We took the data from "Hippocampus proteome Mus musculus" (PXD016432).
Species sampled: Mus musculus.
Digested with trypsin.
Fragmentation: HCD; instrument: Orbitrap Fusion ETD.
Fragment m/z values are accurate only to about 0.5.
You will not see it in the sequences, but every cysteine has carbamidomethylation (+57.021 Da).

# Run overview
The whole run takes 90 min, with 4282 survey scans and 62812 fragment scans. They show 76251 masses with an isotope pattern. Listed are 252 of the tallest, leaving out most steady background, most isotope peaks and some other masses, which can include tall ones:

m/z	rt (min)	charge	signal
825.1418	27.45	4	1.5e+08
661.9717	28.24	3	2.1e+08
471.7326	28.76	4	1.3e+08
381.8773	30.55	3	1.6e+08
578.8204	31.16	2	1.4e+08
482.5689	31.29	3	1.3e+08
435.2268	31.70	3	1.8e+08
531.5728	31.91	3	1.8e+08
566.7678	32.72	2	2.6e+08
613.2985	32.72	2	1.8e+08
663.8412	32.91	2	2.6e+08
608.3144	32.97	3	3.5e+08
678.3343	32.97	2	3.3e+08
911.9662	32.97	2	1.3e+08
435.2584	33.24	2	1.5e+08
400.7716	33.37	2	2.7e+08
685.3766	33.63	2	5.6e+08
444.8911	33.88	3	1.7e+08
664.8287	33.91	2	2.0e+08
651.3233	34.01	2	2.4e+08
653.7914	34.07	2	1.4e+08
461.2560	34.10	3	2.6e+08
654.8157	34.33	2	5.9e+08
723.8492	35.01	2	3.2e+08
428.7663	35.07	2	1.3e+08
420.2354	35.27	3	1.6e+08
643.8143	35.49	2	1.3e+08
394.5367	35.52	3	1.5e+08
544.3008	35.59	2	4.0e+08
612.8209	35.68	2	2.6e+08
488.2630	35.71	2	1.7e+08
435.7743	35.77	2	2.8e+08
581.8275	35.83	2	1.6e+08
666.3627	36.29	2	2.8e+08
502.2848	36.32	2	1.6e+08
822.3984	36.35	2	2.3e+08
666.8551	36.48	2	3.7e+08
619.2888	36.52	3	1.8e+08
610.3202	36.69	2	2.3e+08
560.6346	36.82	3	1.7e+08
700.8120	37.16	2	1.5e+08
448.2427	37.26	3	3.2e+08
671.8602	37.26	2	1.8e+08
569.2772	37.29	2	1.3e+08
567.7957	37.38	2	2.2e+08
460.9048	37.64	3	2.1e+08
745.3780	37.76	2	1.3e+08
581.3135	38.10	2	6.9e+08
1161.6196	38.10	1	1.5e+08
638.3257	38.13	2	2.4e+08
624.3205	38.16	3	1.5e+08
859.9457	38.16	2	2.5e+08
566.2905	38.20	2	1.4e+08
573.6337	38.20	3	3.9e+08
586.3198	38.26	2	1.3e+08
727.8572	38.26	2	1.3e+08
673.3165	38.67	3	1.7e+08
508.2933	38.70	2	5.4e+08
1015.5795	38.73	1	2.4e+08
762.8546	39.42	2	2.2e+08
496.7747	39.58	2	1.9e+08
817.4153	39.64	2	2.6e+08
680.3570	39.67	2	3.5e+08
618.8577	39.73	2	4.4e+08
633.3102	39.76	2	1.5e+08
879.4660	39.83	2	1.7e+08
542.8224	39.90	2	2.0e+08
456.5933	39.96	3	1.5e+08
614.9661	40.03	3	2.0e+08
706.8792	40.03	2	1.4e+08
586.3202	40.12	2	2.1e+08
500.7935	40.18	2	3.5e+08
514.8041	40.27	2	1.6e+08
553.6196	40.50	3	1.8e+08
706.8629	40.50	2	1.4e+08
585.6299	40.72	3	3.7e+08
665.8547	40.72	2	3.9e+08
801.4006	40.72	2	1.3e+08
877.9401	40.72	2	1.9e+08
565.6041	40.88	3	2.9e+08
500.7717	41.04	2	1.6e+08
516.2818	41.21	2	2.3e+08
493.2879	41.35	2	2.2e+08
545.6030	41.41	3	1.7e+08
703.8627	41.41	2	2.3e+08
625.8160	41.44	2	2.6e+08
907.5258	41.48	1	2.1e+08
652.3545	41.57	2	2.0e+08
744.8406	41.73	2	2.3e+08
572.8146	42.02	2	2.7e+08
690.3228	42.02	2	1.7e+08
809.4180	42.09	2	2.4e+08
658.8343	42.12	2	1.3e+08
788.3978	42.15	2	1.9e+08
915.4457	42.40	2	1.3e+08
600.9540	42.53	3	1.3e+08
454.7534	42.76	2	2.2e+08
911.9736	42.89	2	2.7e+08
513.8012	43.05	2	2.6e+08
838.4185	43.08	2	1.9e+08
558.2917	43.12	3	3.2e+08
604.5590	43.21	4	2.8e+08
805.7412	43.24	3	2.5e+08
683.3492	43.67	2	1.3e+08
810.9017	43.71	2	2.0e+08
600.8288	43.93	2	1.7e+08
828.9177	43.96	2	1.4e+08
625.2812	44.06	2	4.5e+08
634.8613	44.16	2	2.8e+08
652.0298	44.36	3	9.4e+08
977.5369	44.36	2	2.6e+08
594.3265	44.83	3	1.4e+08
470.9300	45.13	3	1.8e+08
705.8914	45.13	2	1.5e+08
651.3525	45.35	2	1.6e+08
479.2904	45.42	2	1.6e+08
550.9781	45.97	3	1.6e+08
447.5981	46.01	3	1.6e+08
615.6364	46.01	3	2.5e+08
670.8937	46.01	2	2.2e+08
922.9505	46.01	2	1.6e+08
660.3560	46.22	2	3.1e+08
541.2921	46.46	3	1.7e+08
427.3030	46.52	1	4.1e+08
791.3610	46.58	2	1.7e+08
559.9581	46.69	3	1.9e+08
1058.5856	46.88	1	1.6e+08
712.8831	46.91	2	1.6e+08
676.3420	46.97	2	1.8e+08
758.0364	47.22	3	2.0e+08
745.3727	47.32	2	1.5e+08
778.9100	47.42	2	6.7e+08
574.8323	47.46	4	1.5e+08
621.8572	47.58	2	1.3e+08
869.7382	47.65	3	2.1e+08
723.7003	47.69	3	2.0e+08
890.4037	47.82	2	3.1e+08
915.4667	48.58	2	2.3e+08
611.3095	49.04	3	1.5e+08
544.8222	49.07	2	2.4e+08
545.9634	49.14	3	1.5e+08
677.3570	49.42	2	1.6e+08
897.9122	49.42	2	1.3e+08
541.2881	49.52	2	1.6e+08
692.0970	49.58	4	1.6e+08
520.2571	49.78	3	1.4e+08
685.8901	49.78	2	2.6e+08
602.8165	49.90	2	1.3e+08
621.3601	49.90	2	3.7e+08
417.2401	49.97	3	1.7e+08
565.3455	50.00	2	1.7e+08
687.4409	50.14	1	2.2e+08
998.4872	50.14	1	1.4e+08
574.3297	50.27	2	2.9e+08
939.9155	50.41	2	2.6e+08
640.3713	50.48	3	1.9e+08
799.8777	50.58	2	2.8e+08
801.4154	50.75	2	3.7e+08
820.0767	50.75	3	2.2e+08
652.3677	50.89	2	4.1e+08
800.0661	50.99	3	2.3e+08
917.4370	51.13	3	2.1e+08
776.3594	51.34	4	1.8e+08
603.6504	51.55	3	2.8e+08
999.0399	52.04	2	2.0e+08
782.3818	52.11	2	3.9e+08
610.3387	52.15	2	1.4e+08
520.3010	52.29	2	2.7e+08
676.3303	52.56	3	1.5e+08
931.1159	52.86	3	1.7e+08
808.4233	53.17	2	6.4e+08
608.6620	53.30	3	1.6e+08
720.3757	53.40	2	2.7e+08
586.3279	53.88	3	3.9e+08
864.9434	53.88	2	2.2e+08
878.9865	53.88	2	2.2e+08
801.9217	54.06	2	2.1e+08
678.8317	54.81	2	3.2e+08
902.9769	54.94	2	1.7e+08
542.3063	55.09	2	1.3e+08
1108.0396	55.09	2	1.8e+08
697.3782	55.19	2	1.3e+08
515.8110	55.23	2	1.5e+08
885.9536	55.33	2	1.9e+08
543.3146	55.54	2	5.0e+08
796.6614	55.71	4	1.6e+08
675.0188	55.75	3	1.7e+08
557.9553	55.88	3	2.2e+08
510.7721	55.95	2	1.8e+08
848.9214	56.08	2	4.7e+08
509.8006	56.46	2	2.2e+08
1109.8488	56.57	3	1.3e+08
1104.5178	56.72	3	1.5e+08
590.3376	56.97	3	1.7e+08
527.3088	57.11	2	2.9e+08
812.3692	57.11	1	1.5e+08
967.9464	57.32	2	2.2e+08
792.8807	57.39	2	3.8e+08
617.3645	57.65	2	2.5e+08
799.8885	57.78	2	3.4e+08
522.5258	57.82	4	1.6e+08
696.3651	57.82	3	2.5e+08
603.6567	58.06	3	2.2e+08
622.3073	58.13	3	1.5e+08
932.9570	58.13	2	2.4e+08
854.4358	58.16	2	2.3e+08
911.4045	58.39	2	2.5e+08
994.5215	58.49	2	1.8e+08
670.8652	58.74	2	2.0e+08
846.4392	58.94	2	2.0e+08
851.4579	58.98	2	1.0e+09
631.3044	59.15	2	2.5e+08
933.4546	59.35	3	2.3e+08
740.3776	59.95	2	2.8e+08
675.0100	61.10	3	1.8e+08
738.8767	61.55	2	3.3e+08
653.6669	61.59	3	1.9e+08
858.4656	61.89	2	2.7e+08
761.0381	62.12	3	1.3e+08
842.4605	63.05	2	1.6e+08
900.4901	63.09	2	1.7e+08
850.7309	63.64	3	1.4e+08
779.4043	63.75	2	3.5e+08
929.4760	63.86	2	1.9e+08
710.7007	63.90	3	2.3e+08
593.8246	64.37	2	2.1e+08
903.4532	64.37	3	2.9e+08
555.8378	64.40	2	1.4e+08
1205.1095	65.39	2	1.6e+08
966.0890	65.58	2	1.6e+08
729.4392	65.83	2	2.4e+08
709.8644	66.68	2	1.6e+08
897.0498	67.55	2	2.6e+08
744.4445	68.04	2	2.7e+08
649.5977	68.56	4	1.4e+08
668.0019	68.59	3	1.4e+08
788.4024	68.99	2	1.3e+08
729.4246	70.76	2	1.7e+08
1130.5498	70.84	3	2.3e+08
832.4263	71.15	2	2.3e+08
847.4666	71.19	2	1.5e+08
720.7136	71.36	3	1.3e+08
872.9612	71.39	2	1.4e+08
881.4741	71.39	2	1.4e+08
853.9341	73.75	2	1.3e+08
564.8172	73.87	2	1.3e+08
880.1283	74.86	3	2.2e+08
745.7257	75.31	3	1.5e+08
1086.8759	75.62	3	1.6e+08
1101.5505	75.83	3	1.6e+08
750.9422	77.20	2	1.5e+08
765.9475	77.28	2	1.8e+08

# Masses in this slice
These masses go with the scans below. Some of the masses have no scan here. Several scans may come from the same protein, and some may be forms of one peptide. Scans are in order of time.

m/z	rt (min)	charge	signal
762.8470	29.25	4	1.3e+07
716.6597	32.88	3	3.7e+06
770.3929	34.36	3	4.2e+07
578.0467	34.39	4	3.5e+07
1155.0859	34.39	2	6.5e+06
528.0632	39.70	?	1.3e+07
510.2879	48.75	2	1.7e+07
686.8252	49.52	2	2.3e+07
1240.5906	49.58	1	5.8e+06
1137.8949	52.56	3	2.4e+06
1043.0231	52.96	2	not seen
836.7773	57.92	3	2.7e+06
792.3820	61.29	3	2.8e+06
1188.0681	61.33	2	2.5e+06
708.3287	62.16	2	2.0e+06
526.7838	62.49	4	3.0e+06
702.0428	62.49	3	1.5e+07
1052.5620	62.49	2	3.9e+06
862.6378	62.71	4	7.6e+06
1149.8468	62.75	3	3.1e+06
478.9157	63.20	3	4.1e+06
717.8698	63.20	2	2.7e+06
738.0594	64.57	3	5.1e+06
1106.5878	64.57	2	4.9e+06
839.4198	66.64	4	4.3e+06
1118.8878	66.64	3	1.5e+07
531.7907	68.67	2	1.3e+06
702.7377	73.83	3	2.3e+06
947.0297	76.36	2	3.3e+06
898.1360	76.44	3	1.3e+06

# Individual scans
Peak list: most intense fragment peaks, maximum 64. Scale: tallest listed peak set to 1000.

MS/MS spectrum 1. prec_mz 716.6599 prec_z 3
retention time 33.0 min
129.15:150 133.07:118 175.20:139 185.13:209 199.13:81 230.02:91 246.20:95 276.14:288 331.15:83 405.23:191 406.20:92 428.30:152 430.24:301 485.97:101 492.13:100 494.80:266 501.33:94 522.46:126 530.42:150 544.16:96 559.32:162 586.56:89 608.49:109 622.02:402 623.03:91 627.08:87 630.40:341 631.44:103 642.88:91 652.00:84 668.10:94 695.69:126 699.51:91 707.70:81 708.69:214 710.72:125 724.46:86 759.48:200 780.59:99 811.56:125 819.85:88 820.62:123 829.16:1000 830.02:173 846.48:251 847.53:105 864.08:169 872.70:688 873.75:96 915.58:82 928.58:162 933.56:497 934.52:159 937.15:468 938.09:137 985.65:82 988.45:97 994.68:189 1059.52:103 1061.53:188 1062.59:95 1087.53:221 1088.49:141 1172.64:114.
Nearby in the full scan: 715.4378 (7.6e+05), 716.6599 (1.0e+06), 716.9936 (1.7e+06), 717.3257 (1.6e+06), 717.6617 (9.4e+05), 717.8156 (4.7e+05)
Sequence: CDESPNREVQSSEAEALAR
Match confidence: almost certain
Protein: GTP-binding protein Di-Ras2 (Diras2, Q5PR73)
Labelled peaks: 829.16 (y15++) | 872.70 (y16++) | 933.56 (y9) | 937.15 (y17++) | 630.40 (y6) | 430.24 (y4) | 276.14 (b2) | 494.80 (b8++) | 846.48 (y8) | 1087.53 (b9) | 759.48 (y7) | 405.23 (b3) | 994.68 (y18++) | 1061.53 (y10) | 559.32 (y5) | 934.52 (y9 13C) | 1088.49 (b9 13C) | 175.20 (y1) | 695.69 (b12++) | 710.72 (parent-H2O+++) | 133.07 (a1) | 608.49 (b10++) | 847.53 (y8 13C) | 631.44 (y6 13C) | 492.13 (b4) | 780.59 (y14++) | 988.45 (b8) | 246.20 (y2) | 1062.59 (y10 13C) | 642.88 (b11-H2O++) | 652.00 (b11++)

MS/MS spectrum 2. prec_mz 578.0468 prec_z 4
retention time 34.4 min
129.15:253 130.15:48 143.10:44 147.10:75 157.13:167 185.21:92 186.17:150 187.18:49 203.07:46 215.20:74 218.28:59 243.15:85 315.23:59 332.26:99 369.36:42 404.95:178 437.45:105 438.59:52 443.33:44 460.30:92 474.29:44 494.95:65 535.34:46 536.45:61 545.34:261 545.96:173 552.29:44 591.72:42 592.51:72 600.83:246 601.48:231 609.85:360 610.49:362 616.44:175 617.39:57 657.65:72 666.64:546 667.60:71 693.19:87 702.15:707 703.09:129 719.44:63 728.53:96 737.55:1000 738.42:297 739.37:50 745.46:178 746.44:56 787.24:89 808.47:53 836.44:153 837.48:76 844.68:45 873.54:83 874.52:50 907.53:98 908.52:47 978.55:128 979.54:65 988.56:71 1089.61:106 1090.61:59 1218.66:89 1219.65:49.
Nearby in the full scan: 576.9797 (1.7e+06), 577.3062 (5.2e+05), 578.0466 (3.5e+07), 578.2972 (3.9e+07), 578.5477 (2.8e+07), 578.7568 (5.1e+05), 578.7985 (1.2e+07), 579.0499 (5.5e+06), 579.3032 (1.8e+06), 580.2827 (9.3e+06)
Sequence: GKFTTSDVAAIETDKEGVQNAK
Match confidence: almost certain
Protein: Hexokinase-1 (Hk1, P17710)
Labelled peaks: 737.55 (y14++) | 702.15 (y13++) | 666.64 (y12++) | 609.85 (y11++) | 545.34 (y10++) | 129.15 (y1-H2O) | 600.83 (y11-H2O++) | 745.46 (y7) | 616.44 (y6) | 836.44 (b8) | 186.17 (b2) | 978.55 (b10) | 1089.61 (y10) | 437.45 (y8++) | 332.26 (y3) | 907.53 (b9) | 728.53 (y14-H2O++ or y7-NH3) | 460.30 (y4) | 1218.66 (y11) | 787.24 (y15++) | 873.54 (y8) | 837.48 (b8 13C) | 147.10 (y1) | 988.56 (y9) | 979.54 (b10 13C) | 494.95 (y9++) | 1090.61 (y10 13C) | 218.28 (y2) | 617.39 (y6 13C) | 746.44 (y7 13C) | 808.47 (a8) | 874.52 (y8 13C) | 1219.65 (y11 13C) | 908.52 (b9 13C) | 535.34 (b5) | 844.68 (y16++) | 443.33 (y4-NH3) | 369.36 (b7++)

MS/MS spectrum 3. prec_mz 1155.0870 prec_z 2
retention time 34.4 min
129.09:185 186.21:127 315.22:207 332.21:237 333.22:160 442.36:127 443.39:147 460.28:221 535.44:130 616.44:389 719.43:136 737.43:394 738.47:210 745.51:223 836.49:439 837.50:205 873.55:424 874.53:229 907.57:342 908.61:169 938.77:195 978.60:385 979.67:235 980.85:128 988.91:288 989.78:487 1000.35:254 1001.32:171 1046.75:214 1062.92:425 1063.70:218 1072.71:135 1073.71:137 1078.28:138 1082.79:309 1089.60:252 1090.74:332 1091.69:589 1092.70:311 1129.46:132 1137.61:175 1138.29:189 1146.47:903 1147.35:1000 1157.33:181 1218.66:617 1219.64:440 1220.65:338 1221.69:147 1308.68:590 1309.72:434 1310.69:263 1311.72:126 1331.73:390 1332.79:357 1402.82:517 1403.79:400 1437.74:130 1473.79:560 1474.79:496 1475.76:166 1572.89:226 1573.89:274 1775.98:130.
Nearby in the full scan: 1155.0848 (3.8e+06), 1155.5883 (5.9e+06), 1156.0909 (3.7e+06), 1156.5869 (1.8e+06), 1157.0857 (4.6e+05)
The same neutral mass as scan 2, in a different charge state and at about the same time. Shared peaks include scan 2's b10, y3, y4, y6, y7, y8, y10 and y11.
Sequence: GKFTTSDVAAIETDKEGVQNAK
Match confidence: almost certain
Protein: Hexokinase-1 (Hk1, P17710)
Labelled peaks: 1146.47 (parent-H2O++) | 1218.66 (y11) | 1091.69 (b11) | 1473.79 (y14) | 1402.82 (y13) | 1474.79 (y14 13C) | 1219.64 (y11 13C) | 836.49 (b8) | 1062.92 (y20++) | 873.55 (y8) | 1403.79 (y13 13C) | 737.43 (b7) | 1331.73 (y12) | 616.44 (y6) | 978.60 (b10) | 1332.79 (y12 13C) | 907.57 (b9) | 1092.70 (b11 13C) | 1573.89 (y15 13C) | 1089.60 (y10) | 332.21 (y3) | 979.67 (b10 13C) | 874.53 (y8 13C) | 1572.89 (y15) | 745.51 (y7) | 460.28 (y4) | 1046.75 (b20++) | 738.47 (b7 13C) | 315.22 (b3-H2O or y3-NH3) | 837.50 (b8 13C) | 938.77 (y18++) | 129.09 (y1-H2O) | 908.61 (b9 13C) | 333.22 (b3) | 443.39 (y4-NH3) | 719.43 (b7-H2O) | 535.44 (b5) | 186.21 (b2) | 442.36 (y4-H2O)

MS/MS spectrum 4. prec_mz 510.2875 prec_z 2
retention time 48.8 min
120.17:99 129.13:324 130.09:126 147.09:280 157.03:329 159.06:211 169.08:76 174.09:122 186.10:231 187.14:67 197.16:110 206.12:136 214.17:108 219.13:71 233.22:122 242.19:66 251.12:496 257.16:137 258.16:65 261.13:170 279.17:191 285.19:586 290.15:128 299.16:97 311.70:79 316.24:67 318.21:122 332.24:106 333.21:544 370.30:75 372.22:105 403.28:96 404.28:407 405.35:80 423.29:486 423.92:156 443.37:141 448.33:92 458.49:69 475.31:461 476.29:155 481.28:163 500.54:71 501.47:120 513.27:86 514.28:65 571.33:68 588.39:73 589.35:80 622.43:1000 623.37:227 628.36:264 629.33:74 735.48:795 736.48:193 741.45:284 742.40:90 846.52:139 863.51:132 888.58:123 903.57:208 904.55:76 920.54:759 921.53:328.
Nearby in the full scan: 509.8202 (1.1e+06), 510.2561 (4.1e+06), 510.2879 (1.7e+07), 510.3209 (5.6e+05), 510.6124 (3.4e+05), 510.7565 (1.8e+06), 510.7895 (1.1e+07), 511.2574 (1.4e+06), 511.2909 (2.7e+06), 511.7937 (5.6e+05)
Sequence: VGQIFAAWK
Match confidence: highly likely
Alternative assignments: VGQLFAAWK, less likely
Mass alone cannot separate the I and L versions.
Protein: Hyaluronan and proteoglycan link protein 1 (Hapln1, Q9QUP5) (or a close relative)
Labelled peaks, taking the likeliest candidate: 622.43 (y5) | 735.48 (y6) | 920.54 (y8) | 285.19 (b3) | 333.21 (y2) | 475.31 (y4) | 404.28 (y3) | 157.03 (b2) | 921.53 (y8 13C) | 129.13 (a2) | 147.09 (y1) | 623.37 (y5 13C) | 159.06 (immonium W) | 736.48 (y6 13C) | 476.29 (y4 13C) | 846.52 (y7-NH3) | 257.16 (a3) | 863.51 (y7) | 501.47 (parent-H2O++) | 120.17 (immonium F) | 405.35 (y3 13C) | 311.70 (y5++) | 370.30 (a4) | 588.39 (a6) | 316.24 (y2-NH3)

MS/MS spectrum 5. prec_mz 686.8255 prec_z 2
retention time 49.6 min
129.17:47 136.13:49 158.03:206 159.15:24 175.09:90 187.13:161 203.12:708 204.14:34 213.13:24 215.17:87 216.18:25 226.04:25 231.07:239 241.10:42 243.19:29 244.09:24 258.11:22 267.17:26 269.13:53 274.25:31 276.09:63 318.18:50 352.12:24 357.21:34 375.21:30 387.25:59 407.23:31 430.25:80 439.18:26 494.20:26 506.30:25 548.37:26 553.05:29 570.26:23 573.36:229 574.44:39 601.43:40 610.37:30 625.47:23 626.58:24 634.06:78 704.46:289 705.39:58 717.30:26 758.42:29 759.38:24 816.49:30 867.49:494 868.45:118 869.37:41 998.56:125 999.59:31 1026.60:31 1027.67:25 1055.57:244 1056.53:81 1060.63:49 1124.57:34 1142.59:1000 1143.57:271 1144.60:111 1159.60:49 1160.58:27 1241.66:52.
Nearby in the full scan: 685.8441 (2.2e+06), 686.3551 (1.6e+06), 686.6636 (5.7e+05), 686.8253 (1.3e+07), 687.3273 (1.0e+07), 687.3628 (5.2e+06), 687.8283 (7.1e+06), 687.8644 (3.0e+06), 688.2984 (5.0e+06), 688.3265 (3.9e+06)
Sequence: MVSGMYMGELVR
Match confidence: almost certain
Protein: Hexokinase-1 (Hk1, P17710)
Labelled peaks: 1142.59 (y10) | 203.12 (a2) | 867.49 (y7) | 704.46 (y6) | 1143.57 (y10 13C) | 1055.57 (y9) | 231.07 (b2) | 573.36 (y5) | 998.56 (y8) | 868.45 (y7 13C) | 175.09 (y1) | 1056.53 (y9 13C) | 387.25 (y3) | 705.39 (y6 13C) | 1241.66 (y11) | 318.18 (b3) | 136.13 (immonium Y) | 574.44 (y5 13C) | 357.21 (b4-H2O) | 1124.57 (y10-H2O) | 999.59 (y8 13C) | 274.25 (y2) | 375.21 (b4) | 506.30 (b5) | 213.13 (b2-H2O)

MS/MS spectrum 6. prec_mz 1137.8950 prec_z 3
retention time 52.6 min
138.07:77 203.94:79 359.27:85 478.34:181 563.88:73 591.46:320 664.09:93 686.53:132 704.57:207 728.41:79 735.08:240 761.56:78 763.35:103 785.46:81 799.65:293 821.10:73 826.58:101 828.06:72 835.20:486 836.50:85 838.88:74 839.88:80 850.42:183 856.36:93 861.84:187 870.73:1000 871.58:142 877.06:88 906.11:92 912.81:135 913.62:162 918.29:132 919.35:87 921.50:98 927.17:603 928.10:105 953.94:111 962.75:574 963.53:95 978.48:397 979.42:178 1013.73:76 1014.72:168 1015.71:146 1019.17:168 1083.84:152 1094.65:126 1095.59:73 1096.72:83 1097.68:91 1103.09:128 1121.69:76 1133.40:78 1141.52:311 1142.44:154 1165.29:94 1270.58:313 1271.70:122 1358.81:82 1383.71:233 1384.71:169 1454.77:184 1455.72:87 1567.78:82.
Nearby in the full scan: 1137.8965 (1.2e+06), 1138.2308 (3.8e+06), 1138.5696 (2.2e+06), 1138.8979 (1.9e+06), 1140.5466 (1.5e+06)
Sequence: not identified

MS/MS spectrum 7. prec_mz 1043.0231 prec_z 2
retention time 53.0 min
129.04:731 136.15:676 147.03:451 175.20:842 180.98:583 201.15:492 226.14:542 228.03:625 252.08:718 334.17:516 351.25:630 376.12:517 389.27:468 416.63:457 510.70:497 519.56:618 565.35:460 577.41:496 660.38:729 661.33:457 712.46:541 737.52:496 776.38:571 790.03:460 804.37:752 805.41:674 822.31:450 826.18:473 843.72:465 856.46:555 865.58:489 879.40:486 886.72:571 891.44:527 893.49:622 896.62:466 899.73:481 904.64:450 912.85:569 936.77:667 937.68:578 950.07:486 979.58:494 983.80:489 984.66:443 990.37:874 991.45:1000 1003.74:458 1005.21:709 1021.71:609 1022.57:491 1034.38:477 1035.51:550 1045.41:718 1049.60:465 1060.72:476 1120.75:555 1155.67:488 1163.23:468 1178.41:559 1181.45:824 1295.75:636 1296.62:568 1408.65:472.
Sequence: [+43.0058]-HAVVNLINYQDDAELATR
Match confidence: about even
Protein: Catenin beta-1 (Ctnnb1, Q02248), if the peptide is right
Labelled peaks: 175.20 (y1) | 1181.45 (y10) | 660.38 (y6) | 252.08 (b2) | 136.15 (immonium Y) | 1295.75 (y11) | 351.25 (b3) | 180.98 (b1) | 1296.62 (y11 13C) | 1034.38 (parent-H2O++) | 1408.65 (y12) | 904.64 (b8)

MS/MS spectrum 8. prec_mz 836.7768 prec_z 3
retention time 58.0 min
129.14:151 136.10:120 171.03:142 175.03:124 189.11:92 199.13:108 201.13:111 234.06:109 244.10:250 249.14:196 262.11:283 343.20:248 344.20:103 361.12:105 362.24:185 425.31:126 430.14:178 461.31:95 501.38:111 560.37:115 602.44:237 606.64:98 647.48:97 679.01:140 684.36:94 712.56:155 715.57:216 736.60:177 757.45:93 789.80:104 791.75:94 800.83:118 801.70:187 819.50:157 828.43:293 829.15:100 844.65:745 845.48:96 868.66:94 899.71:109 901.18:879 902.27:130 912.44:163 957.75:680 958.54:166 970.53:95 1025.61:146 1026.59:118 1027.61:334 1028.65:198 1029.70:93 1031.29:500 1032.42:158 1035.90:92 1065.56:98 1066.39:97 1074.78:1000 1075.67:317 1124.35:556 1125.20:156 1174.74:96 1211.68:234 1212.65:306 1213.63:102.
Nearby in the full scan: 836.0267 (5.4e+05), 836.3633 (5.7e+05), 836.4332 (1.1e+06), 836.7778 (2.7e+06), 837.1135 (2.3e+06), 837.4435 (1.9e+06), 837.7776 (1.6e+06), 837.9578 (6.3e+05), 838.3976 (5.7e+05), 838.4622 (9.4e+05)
Sequence: CTVSFLLSEDGSGKGAALITAVGVR
Match confidence: almost certain
Protein: Hexokinase-1 (Hk1, P17710)
Labelled peaks: 1074.78 (y22++) | 901.18 (y19++) | 844.65 (y18++) | 957.75 (y20++) | 1124.35 (y23++) | 1031.29 (y21++) | 1027.61 (y11) | 1212.65 (y13) | 828.43 (y8) | 262.11 (b2) | 244.10 (b2-H2O) | 343.20 (b3-H2O) | 602.44 (y6) | 715.57 (y7) | 1028.65 (y11 13C) | 430.14 (y4 or b4-H2O) | 736.60 (y16++) | 679.01 (y15++) | 175.03 (y1) | 800.83 (y17++) | 501.38 (y5) | 234.06 (a2) | 899.71 (y9) | 361.12 (b3) | 1213.63 (y13 13C) | 1174.74 (y24++) | 970.53 (y10)

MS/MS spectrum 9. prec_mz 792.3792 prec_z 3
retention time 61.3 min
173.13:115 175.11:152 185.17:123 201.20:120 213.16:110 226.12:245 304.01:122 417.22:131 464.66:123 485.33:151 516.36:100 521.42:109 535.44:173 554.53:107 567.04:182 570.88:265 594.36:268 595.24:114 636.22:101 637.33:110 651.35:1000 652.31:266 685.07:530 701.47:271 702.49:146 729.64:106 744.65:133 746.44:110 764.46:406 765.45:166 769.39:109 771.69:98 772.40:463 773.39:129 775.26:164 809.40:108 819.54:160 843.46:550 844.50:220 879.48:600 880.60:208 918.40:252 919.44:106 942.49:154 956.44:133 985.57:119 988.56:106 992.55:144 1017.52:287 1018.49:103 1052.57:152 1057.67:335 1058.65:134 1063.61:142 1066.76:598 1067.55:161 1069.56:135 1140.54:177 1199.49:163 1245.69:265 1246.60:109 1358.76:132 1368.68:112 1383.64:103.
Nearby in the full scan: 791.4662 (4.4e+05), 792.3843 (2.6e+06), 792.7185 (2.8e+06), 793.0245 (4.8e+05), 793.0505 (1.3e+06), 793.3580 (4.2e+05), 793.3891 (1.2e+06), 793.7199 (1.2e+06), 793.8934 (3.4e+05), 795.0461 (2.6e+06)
Sequence: [+43.0058]-SIPDGTEHGDFLALDLGGTNFR
Match confidence: more likely than not
Protein: Hexokinase-1 (Hk1, P17710), if the peptide is right
Labelled peaks: 651.35 (y6) | 879.48 (y8) | 1066.76 (y20++) | 764.46 (y7) | 1057.67 (y20-H2O++) | 594.36 (y5) | 652.31 (y6 13C) | 226.12 (b2-H2O) | 880.60 (y8 13C) | 765.45 (y7 13C) | 1199.49 (b11) | 1052.57 (b10) | 175.11 (y1) | 992.55 (y9) | 1063.61 (y10) | 595.24 (y5 13C) | 746.44 (y7-H2O) | 1383.64 (b13)

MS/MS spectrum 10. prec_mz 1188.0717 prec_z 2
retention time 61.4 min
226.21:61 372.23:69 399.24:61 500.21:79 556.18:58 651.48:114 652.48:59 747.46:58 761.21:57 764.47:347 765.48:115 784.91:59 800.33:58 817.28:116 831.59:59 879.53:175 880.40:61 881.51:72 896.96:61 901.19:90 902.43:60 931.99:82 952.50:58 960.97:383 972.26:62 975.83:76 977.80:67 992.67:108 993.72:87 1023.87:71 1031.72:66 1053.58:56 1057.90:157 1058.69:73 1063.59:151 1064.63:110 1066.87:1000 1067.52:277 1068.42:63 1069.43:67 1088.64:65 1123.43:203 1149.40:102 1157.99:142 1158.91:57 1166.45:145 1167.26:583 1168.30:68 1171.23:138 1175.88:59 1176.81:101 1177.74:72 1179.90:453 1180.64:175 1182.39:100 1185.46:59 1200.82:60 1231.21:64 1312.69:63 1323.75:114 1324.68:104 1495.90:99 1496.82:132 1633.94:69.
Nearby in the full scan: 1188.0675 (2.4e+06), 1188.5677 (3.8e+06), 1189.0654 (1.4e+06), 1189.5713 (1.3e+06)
Sequence: [+43.0058]-SIPDGTEHGDFLALDLGGTNFR
Match confidence: highly likely
Protein: Hexokinase-1 (Hk1, P17710)
Labelled peaks: 1066.87 (y20++) | 764.47 (y7) | 1123.43 (y21++) | 879.53 (y8) | 1063.59 (y10) | 1496.82 (b14) | 817.28 (y15++) | 765.48 (y7 13C) | 651.48 (y6) | 1323.75 (y12) | 1064.63 (y10 13C) | 992.67 (y9) | 1324.68 (y12 13C) | 1176.81 (y11) | 1495.90 (y14) | 993.72 (y9 13C) | 931.99 (y17++) | 1177.74 (y11 13C) | 881.51 (y16++) | 1312.69 (b12) | 226.21 (b2-H2O) | 652.48 (y6 13C) | 747.46 (y7-NH3)

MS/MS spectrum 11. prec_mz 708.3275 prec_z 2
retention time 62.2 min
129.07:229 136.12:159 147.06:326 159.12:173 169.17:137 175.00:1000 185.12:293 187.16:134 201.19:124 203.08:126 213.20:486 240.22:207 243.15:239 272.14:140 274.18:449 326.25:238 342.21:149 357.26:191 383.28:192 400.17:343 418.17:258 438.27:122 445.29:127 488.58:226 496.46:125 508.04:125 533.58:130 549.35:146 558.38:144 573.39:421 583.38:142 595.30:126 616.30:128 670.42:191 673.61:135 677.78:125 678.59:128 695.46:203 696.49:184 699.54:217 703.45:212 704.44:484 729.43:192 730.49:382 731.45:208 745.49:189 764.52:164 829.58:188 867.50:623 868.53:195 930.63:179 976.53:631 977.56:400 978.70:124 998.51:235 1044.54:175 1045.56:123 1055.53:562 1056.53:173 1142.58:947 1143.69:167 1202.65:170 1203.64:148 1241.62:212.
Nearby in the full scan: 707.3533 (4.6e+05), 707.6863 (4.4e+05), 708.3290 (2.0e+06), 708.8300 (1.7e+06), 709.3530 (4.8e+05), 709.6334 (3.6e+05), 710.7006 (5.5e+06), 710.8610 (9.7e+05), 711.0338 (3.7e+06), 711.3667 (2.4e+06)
Compared with scan 5, the neutral mass is about 43.00 Da heavier. The peaks in common include that scan's y5, y6, y7, y8, y9, y10 and y11. Moved by the same mass: that scan's b4 to 418.17, b5 to 549.35.
Sequence: [+43.0058]-MVSGMYMGELVR
Match confidence: highly likely
Protein: Hexokinase-1 (Hk1, P17710)
Labelled peaks: 175.00 (b1) | 1142.58 (y10) | 867.50 (y7) | 1055.53 (y9) | 704.44 (y6) | 274.18 (y2 or b2) | 573.39 (y5) | 400.17 (b4-H2O) | 147.06 (a1) | 418.17 (b4) | 998.51 (y8) | 699.54 (parent-H2O++) | 1241.62 (y11) | 868.53 (y7 13C) | 1056.53 (y9 13C) | 1143.69 (y10 13C) | 136.12 (immonium Y) | 549.35 (b5)

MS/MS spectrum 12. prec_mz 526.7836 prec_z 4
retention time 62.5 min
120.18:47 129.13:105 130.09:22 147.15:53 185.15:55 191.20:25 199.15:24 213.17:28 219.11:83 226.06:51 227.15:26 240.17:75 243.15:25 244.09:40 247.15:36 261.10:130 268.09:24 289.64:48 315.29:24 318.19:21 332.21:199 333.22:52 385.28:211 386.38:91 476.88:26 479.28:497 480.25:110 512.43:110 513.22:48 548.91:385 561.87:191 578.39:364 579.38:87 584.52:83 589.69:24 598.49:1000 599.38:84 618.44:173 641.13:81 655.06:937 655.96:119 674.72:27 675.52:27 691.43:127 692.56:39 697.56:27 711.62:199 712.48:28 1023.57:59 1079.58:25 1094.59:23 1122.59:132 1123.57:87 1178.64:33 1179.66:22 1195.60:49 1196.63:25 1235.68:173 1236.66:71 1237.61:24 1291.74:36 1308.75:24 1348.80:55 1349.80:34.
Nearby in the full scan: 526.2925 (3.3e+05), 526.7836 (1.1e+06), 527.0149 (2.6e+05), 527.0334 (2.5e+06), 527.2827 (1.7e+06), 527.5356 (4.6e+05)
Sequence: MLQEDELRDAVLLVFANK
Match confidence: highly likely
Protein: ADP-ribosylation factor 5 (Arf5, P84084)
Labelled peaks: 479.28 (y4) | 578.39 (y5) | 332.21 (y3) | 261.10 (y2) | 691.43 (y6) | 480.25 (y4 13C) | 129.13 (y1-H2O) | 579.38 (y5 13C) | 240.17 (y4++) | 147.15 (y1) | 289.64 (y5++) | 120.18 (immonium F) | 244.09 (y2-NH3) | 692.56 (y6 13C) | 243.15 (y2-H2O)

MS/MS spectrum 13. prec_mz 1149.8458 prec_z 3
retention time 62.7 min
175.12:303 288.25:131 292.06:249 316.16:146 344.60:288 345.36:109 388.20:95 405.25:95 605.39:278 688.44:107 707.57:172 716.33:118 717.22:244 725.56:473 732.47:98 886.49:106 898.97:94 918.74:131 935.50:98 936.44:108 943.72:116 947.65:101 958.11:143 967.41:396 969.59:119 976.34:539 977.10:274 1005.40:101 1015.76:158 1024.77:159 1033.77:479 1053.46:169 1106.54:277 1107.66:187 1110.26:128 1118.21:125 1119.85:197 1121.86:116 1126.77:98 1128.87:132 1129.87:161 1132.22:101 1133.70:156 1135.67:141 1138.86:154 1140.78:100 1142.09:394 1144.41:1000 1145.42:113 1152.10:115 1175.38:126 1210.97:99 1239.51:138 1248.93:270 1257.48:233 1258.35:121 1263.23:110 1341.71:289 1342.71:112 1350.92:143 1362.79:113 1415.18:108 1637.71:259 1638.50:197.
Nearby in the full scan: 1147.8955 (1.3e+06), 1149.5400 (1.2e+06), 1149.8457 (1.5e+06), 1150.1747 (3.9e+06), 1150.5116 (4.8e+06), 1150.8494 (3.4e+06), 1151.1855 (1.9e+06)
Sequence: MCINTEWGAFGDDGSLEDIRTEFDRELDR
Match confidence: highly likely
Protein: Hexokinase-1 (Hk1, P17710)
Labelled peaks: 976.34 (y16++) | 1033.77 (y17++) | 725.56 (y11++) | 175.12 (y1) | 1106.54 (y28+++) | 292.06 (b2) | 1257.48 (y22++) | 1119.85 (y19++) | 1239.51 (a11) | 943.72 (y24+++) | 688.44 (y5) | 947.65 (y15++) | 935.50 (b7) | 405.25 (b3)

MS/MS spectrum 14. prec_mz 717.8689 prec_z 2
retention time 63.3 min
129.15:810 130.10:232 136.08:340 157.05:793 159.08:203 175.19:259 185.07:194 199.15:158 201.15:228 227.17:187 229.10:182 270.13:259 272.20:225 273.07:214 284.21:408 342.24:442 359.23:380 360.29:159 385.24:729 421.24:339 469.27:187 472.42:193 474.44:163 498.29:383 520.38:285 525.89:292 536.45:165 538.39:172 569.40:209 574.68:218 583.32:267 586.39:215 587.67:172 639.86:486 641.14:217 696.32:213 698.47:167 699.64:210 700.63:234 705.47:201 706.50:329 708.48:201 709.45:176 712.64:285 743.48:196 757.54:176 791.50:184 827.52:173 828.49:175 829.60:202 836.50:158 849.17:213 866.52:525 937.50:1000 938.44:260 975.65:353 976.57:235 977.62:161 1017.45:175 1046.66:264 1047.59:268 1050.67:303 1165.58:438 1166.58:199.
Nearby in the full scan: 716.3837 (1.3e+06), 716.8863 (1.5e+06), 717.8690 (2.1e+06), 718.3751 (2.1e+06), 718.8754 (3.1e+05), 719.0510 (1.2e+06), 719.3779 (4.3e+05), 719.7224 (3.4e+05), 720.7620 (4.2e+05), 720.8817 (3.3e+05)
Sequence: [+43.0058]-ILDIACWVHHK
Match confidence: highly likely
Protein: Cathepsin D (Ctsd, P18242)
Labelled peaks: 937.50 (y7) | 129.15 (a1) | 157.05 (b1) | 385.24 (b3) | 866.52 (y6) | 639.86 (y10++) | 1165.58 (y9) | 284.21 (y2) | 498.29 (b4) | 421.24 (y3) | 706.50 (y5) | 1050.67 (y8) | 525.89 (y8++) | 520.38 (y4) | 583.32 (y9++) | 938.44 (y7 13C) | 270.13 (b2) | 569.40 (b5) | 159.08 (immonium W) | 1166.58 (y9 13C) | 469.27 (y7++)

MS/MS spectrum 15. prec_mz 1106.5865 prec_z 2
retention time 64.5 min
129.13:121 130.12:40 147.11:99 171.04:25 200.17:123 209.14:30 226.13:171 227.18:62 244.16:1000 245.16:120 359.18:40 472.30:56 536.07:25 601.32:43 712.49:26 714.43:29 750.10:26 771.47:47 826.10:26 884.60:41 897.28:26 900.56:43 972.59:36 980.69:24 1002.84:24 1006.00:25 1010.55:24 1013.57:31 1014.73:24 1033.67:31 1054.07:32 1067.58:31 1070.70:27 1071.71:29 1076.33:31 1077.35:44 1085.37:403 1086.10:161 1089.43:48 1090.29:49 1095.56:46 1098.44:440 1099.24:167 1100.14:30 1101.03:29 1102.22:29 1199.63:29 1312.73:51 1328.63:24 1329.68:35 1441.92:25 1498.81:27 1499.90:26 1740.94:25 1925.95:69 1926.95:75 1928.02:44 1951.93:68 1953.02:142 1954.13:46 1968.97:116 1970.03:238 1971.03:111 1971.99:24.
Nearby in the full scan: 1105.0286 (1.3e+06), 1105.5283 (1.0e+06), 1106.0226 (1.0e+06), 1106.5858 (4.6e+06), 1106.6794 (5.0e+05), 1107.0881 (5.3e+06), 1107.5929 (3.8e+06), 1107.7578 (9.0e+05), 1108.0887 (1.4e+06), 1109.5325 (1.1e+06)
Sequence: [+43.0058]-RPFTQNLGLEELGIELDPK
Match confidence: more likely than not
Protein: Dihydrolipoyl dehydrogenase, mitochondrial (Dld, O08749), if the peptide is right
Labelled peaks: 244.16 (y2) | 1098.44 (parent-NH3++) | 226.13 (y2-H2O) | 200.17 (b1) | 129.13 (y1-H2O) | 1968.97 (b17) | 147.11 (y1) | 1951.93 (b17-NH3) | 472.30 (y4) | 1312.73 (y12) | 771.47 (y7) | 601.32 (y5) | 900.56 (b7) | 884.60 (y8) | 359.18 (y3) | 1013.57 (y9) | 1199.63 (b10) | 714.43 (y6) | 1070.70 (b9) | 1498.81 (b13) | 1499.90 (b13 13C) | 1740.94 (b15) | 1014.73 (y9 13C) | 1328.63 (b11)

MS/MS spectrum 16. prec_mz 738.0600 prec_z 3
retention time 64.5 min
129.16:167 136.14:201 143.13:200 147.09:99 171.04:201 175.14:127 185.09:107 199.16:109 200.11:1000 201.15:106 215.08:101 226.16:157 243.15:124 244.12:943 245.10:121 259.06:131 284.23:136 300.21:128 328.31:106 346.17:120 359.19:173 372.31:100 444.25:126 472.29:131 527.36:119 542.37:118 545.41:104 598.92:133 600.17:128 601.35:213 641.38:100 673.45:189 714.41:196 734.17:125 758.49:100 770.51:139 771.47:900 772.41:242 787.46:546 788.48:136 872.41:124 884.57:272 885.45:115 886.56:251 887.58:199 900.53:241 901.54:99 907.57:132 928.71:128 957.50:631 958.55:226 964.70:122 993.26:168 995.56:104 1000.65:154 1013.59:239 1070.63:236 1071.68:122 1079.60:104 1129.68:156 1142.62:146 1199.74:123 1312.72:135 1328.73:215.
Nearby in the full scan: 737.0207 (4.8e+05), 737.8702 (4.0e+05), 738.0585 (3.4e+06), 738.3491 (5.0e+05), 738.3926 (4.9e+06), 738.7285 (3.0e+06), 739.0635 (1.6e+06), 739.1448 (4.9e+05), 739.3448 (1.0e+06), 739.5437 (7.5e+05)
Sequence: [+43.0058]-RPFTQNLGLEELGIELDPK
Match confidence: highly likely
Protein: Dihydrolipoyl dehydrogenase, mitochondrial (Dld, O08749)
Labelled peaks: 200.11 (b1) | 244.12 (y2) | 771.47 (y7) | 957.50 (b8) | 787.46 (b6) | 884.57 (y8) | 772.41 (y7 13C) | 900.53 (b7) | 1013.59 (y9) | 1070.63 (b9) | 1328.73 (b11) | 601.35 (y5) | 714.41 (y6) | 673.45 (b5) | 359.19 (y3) | 129.16 (y1-H2O) | 226.16 (y2-H2O) | 1142.62 (y10) | 770.51 (y14++) | 788.48 (b6 13C) | 1312.72 (y12) | 472.29 (y4) | 444.25 (b3) | 1199.74 (b10) | 1071.68 (b9 13C) | 885.45 (y8 13C) | 995.56 (y9-H2O) | 545.41 (b4) | 901.54 (b7 13C) | 147.09 (y1)

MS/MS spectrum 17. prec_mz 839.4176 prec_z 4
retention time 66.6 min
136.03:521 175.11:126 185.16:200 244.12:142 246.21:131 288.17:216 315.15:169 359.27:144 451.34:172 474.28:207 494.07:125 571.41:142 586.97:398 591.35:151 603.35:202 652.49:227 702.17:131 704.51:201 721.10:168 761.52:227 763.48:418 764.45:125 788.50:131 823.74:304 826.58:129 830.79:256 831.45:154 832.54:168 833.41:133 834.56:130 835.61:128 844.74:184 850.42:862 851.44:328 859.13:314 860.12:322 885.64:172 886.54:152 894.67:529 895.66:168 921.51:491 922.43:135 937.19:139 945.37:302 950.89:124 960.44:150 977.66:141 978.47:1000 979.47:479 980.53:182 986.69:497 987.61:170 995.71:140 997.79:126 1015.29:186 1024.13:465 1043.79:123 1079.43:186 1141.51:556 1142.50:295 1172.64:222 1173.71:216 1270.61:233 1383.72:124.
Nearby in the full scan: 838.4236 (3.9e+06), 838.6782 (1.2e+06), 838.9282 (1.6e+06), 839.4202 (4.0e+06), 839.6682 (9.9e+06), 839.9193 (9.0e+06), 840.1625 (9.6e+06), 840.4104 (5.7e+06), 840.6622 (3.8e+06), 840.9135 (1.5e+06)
Sequence: VLGAHILGPGAGEMVNEAALALEYGASCEDIAR
Match confidence: almost certain
Protein: Dihydrolipoyl dehydrogenase, mitochondrial (Dld, O08749)
Labelled peaks: 978.47 (y9) | 850.42 (y7) | 1141.51 (y10) | 894.67 (b19++) | 136.03 (immonium Y) | 986.69 (b21++ or b11) | 921.51 (y8) | 979.47 (y9 13C) | 763.48 (y6) | 586.97 (b13++) | 851.44 (y7 13C) | 859.13 (b18++) | 823.74 (b17++) | 1142.50 (y10 13C) | 1270.61 (y11) | 761.52 (b8) | 652.49 (b14++) | 1172.64 (b13) | 474.28 (y4) | 603.35 (y5) | 704.51 (b7) | 185.16 (a2) | 885.64 (b19-H2O++) | 591.35 (b6) | 960.44 (y9-H2O) | 359.27 (y3) | 571.41 (y10++) | 922.43 (y8 13C) | 702.17 (b15++) | 246.21 (y2) | 175.11 (y1) | 764.45 (y6 13C) | 494.07 (b11++) | 1383.72 (y12)

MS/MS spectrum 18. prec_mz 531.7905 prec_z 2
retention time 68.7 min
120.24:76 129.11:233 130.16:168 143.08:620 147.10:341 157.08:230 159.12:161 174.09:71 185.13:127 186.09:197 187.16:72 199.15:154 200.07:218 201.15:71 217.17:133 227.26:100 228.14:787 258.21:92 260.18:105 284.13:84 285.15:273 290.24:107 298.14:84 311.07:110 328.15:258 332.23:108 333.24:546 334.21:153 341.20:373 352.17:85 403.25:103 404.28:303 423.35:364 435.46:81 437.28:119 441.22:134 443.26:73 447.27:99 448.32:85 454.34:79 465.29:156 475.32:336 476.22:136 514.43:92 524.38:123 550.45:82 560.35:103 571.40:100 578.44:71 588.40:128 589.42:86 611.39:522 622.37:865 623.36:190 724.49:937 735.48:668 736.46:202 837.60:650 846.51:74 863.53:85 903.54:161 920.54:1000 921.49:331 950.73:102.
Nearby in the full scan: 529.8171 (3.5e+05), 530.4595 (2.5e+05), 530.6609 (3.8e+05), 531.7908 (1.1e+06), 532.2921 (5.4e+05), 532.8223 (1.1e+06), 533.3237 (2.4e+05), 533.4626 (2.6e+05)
Compared with scan 4, this peptide measures about 43.01 Da heavier. Shared peaks include that scan's y1, y2, y3, y4, y5, y6, y7 and y8. Moved by the same mass: that scan's b2 to 200.07, b3 to 328.15.
Sequence: [+43.0058]-VGQIFAAWK
Match confidence: highly likely
Protein: Hyaluronan and proteoglycan link protein 1 (Hapln1, Q9QUP5) (or a close relative)
Labelled peaks: 920.54 (y8) | 622.37 (y5) | 735.48 (y6) | 143.08 (b1) | 333.24 (y2) | 147.10 (y1) | 475.32 (y4) | 921.49 (y8 13C) | 404.28 (y3) | 328.15 (b3) | 129.11 (y1-H2O) | 200.07 (b2) | 736.46 (y6 13C) | 623.36 (y5 13C) | 903.54 (y8-NH3) | 159.12 (immonium W) | 476.22 (y4 13C) | 441.22 (b4) | 588.40 (b5) | 311.07 (b3-NH3) | 560.35 (a5) | 571.40 (b5-NH3) | 863.53 (y7) | 120.24 (immonium F) | 846.51 (y7-NH3)

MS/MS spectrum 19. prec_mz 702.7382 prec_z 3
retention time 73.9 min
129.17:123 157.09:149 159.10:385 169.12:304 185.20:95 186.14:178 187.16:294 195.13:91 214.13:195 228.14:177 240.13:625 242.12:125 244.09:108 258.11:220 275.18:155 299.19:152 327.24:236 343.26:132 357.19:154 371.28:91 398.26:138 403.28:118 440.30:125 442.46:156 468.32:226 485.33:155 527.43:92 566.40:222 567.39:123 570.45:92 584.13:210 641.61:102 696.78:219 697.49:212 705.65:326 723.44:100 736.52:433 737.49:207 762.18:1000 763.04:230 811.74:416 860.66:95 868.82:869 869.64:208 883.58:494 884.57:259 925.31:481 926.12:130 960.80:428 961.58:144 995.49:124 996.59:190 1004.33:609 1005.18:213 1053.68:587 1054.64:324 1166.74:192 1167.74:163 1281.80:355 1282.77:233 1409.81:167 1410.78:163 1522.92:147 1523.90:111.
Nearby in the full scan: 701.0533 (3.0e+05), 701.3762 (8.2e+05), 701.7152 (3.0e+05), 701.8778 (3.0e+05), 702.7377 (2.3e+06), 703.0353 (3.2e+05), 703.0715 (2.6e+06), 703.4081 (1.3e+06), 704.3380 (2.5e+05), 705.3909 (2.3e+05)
Sequence: VSALNVLQDLGLFGLYKGAK
Match confidence: almost certain
Protein: Electrogenic aspartate/glutamate antiporter SLC25A12, mitochondrial (Slc25a12, Q8BH59)
Labelled peaks: 762.18 (y14++) | 868.82 (y16++) | 240.13 (b3-H2O) | 1004.33 (y19++) | 1053.68 (y10 or b10) | 883.58 (y8) | 925.31 (y17++) | 736.52 (y7) | 960.80 (y18++) | 811.74 (y15++) | 159.10 (a2) | 1281.80 (y12) | 705.65 (y13++) | 169.12 (b2-H2O) | 187.16 (b2) | 884.57 (y8 13C) | 1282.77 (y12 13C) | 468.32 (b5-NH3) | 566.40 (y5) | 697.49 (b7) | 584.13 (y11++) | 737.49 (y7 13C) | 1166.74 (y11) | 996.59 (y9) | 186.14 (b4++) | 1409.81 (y13) | 1410.78 (y13 13C) | 1167.74 (y11 13C) | 442.46 (y8++) | 485.33 (b5) | 275.18 (y3) | 1522.92 (y14) | 343.26 (a4) | 129.17 (y1-H2O) | 403.28 (y4) | 1523.90 (y14 13C) | 641.61 (y12++) | 527.43 (y10++ or b10++) | 371.28 (b4)

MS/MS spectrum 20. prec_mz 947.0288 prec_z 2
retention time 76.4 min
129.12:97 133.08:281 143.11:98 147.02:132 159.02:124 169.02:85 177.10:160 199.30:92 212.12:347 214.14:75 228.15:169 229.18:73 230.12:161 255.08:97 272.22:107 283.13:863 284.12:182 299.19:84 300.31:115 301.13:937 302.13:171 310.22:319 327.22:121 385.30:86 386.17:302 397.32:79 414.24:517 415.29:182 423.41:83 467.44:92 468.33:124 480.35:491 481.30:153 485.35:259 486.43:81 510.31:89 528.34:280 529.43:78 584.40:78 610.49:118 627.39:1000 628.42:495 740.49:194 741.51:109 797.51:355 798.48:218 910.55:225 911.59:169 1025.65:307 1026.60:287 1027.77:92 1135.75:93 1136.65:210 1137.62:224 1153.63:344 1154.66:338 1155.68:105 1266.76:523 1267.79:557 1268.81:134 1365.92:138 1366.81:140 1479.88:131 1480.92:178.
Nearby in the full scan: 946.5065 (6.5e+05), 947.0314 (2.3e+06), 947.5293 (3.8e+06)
Sequence: [+43.0058]-VSALNVLQDLGLFGLYK
Match confidence: highly likely
Protein: Electrogenic aspartate/glutamate antiporter SLC25A12, mitochondrial (Slc25a12, Q8BH59)
Labelled peaks: 627.39 (y5 or b6) | 301.13 (b3) | 283.13 (b3-H2O) | 1266.76 (y11) | 414.24 (b4) | 480.35 (y4) | 797.51 (y7) | 212.12 (b2-H2O) | 1153.63 (y10) | 310.22 (y2) | 1025.65 (y9) | 528.34 (b5) | 910.55 (y8) | 798.48 (y7 13C) | 1136.65 (b11-NH3 or y10-NH3) | 740.49 (y6 or b7) | 415.29 (b4 13C) | 230.12 (b2) | 481.30 (y4 13C) | 1366.81 (y12 13C) | 1365.92 (y12) | 147.02 (y1) | 1479.88 (y13) | 610.49 (b6-NH3 or y5-NH3) | 143.11 (b1) | 129.12 (y1-H2O) | 1135.75 (b11-H2O or y10-H2O) | 510.31 (b5-H2O) | 423.41 (y3) | 397.32 (b4-NH3) | 529.43 (b5 13C)

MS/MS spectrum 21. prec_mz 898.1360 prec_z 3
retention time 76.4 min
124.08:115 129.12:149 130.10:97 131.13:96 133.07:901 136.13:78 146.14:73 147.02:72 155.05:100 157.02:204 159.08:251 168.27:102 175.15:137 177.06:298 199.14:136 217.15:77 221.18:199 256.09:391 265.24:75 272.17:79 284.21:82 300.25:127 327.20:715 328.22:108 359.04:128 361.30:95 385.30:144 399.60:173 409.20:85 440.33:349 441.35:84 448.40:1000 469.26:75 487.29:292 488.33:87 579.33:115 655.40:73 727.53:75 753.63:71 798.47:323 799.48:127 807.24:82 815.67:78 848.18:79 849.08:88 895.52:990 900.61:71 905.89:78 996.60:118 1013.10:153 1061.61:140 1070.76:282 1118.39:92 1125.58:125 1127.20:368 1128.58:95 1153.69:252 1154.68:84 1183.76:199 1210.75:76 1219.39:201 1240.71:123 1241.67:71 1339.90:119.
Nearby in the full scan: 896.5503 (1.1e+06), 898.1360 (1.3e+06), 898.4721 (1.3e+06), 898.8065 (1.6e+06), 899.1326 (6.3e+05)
Sequence: [+43.0058]-LVALLDTLDRWIDETPPVDQPSR
Match confidence: highly likely
Protein: Serine/threonine-protein phosphatase 2A activator (Ptpa, P58389)
Labelled peaks: 448.40 (y8++) | 895.52 (y8) | 327.20 (b3) | 256.09 (b2) | 1127.20 (y19++) | 440.33 (b4) | 798.47 (y7) | 487.29 (y4) | 1070.76 (y18++) | 1153.69 (b10) | 159.08 (immonium W) | 1219.39 (y21++) | 1183.76 (y20++) | 1013.10 (y17++) | 129.12 (a1) | 385.30 (b7++) | 1061.61 (y18-H2O++) | 175.15 (y1) | 799.48 (y7 13C) | 1125.58 (y10) | 1240.71 (y11) | 1339.90 (b11) | 996.60 (y9 or b17++) | 849.08 (b14++) | 488.33 (y4 13C) | 1154.68 (b10 13C) | 441.35 (b4 13C) | 905.89 (y15++) | 469.26 (y4-H2O) | 1241.67 (y11 13C)

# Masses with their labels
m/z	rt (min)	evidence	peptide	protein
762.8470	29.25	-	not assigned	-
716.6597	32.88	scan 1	CDESPNREVQSSEAEALAR	Diras2
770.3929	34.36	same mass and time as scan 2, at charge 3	GKFTTSDVAAIETDKEGVQNAK	Hk1
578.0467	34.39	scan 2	GKFTTSDVAAIETDKEGVQNAK	Hk1
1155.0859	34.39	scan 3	GKFTTSDVAAIETDKEGVQNAK	Hk1
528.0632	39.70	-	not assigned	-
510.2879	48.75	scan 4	VGQIFAAWK	Hapln1 (or a close relative)
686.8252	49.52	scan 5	MVSGMYMGELVR	Hk1
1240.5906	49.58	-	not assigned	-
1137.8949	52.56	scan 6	not assigned	-
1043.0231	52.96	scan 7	[+43.0058]-HAVVNLINYQDDAELATR (only a guess)	Ctnnb1, if the peptide is right
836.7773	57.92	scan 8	CTVSFLLSEDGSGKGAALITAVGVR	Hk1
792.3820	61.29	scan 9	[+43.0058]-SIPDGTEHGDFLALDLGGTNFR (uncertain)	Hk1, if the peptide is right
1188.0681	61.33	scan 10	[+43.0058]-SIPDGTEHGDFLALDLGGTNFR	Hk1
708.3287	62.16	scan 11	[+43.0058]-MVSGMYMGELVR	Hk1
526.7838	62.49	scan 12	MLQEDELRDAVLLVFANK	Arf5
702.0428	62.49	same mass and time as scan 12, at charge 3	MLQEDELRDAVLLVFANK	Arf5
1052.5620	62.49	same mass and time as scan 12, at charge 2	MLQEDELRDAVLLVFANK	Arf5
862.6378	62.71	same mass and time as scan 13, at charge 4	MCINTEWGAFGDDGSLEDIRTEFDRELDR	Hk1
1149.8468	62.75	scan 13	MCINTEWGAFGDDGSLEDIRTEFDRELDR	Hk1
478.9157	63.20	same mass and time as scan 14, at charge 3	[+43.0058]-ILDIACWVHHK	Ctsd
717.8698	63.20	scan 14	[+43.0058]-ILDIACWVHHK	Ctsd
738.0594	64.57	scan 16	[+43.0058]-RPFTQNLGLEELGIELDPK	Dld
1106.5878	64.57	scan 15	[+43.0058]-RPFTQNLGLEELGIELDPK (uncertain)	Dld, if the peptide is right
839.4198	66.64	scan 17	VLGAHILGPGAGEMVNEAALALEYGASCEDIAR	Dld
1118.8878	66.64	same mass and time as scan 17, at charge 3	VLGAHILGPGAGEMVNEAALALEYGASCEDIAR	Dld
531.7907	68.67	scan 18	[+43.0058]-VGQIFAAWK	Hapln1 (or a close relative)
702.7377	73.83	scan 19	VSALNVLQDLGLFGLYKGAK	Slc25a12
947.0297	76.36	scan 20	[+43.0058]-VSALNVLQDLGLFGLYK	Slc25a12
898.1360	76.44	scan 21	[+43.0058]-LVALLDTLDRWIDETPPVDQPSR	Ptpa

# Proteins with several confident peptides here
- Scans 2, 3, 5, 8, 10, 11 and 13: 5 peptides of Hexokinase-1 (Hk1, P17710). These scans cover residues 311-339, 352-363, 388-409, 574-595 and 942-966 of its 974 residues. Scan 9 may belong here too.
- Scans 16 and 17: 2 peptides of Dihydrolipoyl dehydrogenase, mitochondrial (Dld, O08749). These scans cover residues 316-334 and 450-482 of its 509 residues. Scan 15 may belong here too.
- Scans 19 and 20: 2 peptides of Electrogenic aspartate/glutamate antiporter SLC25A12, mitochondrial (Slc25a12, Q8BH59). These scans cover residues 466-485 of its 677 residues.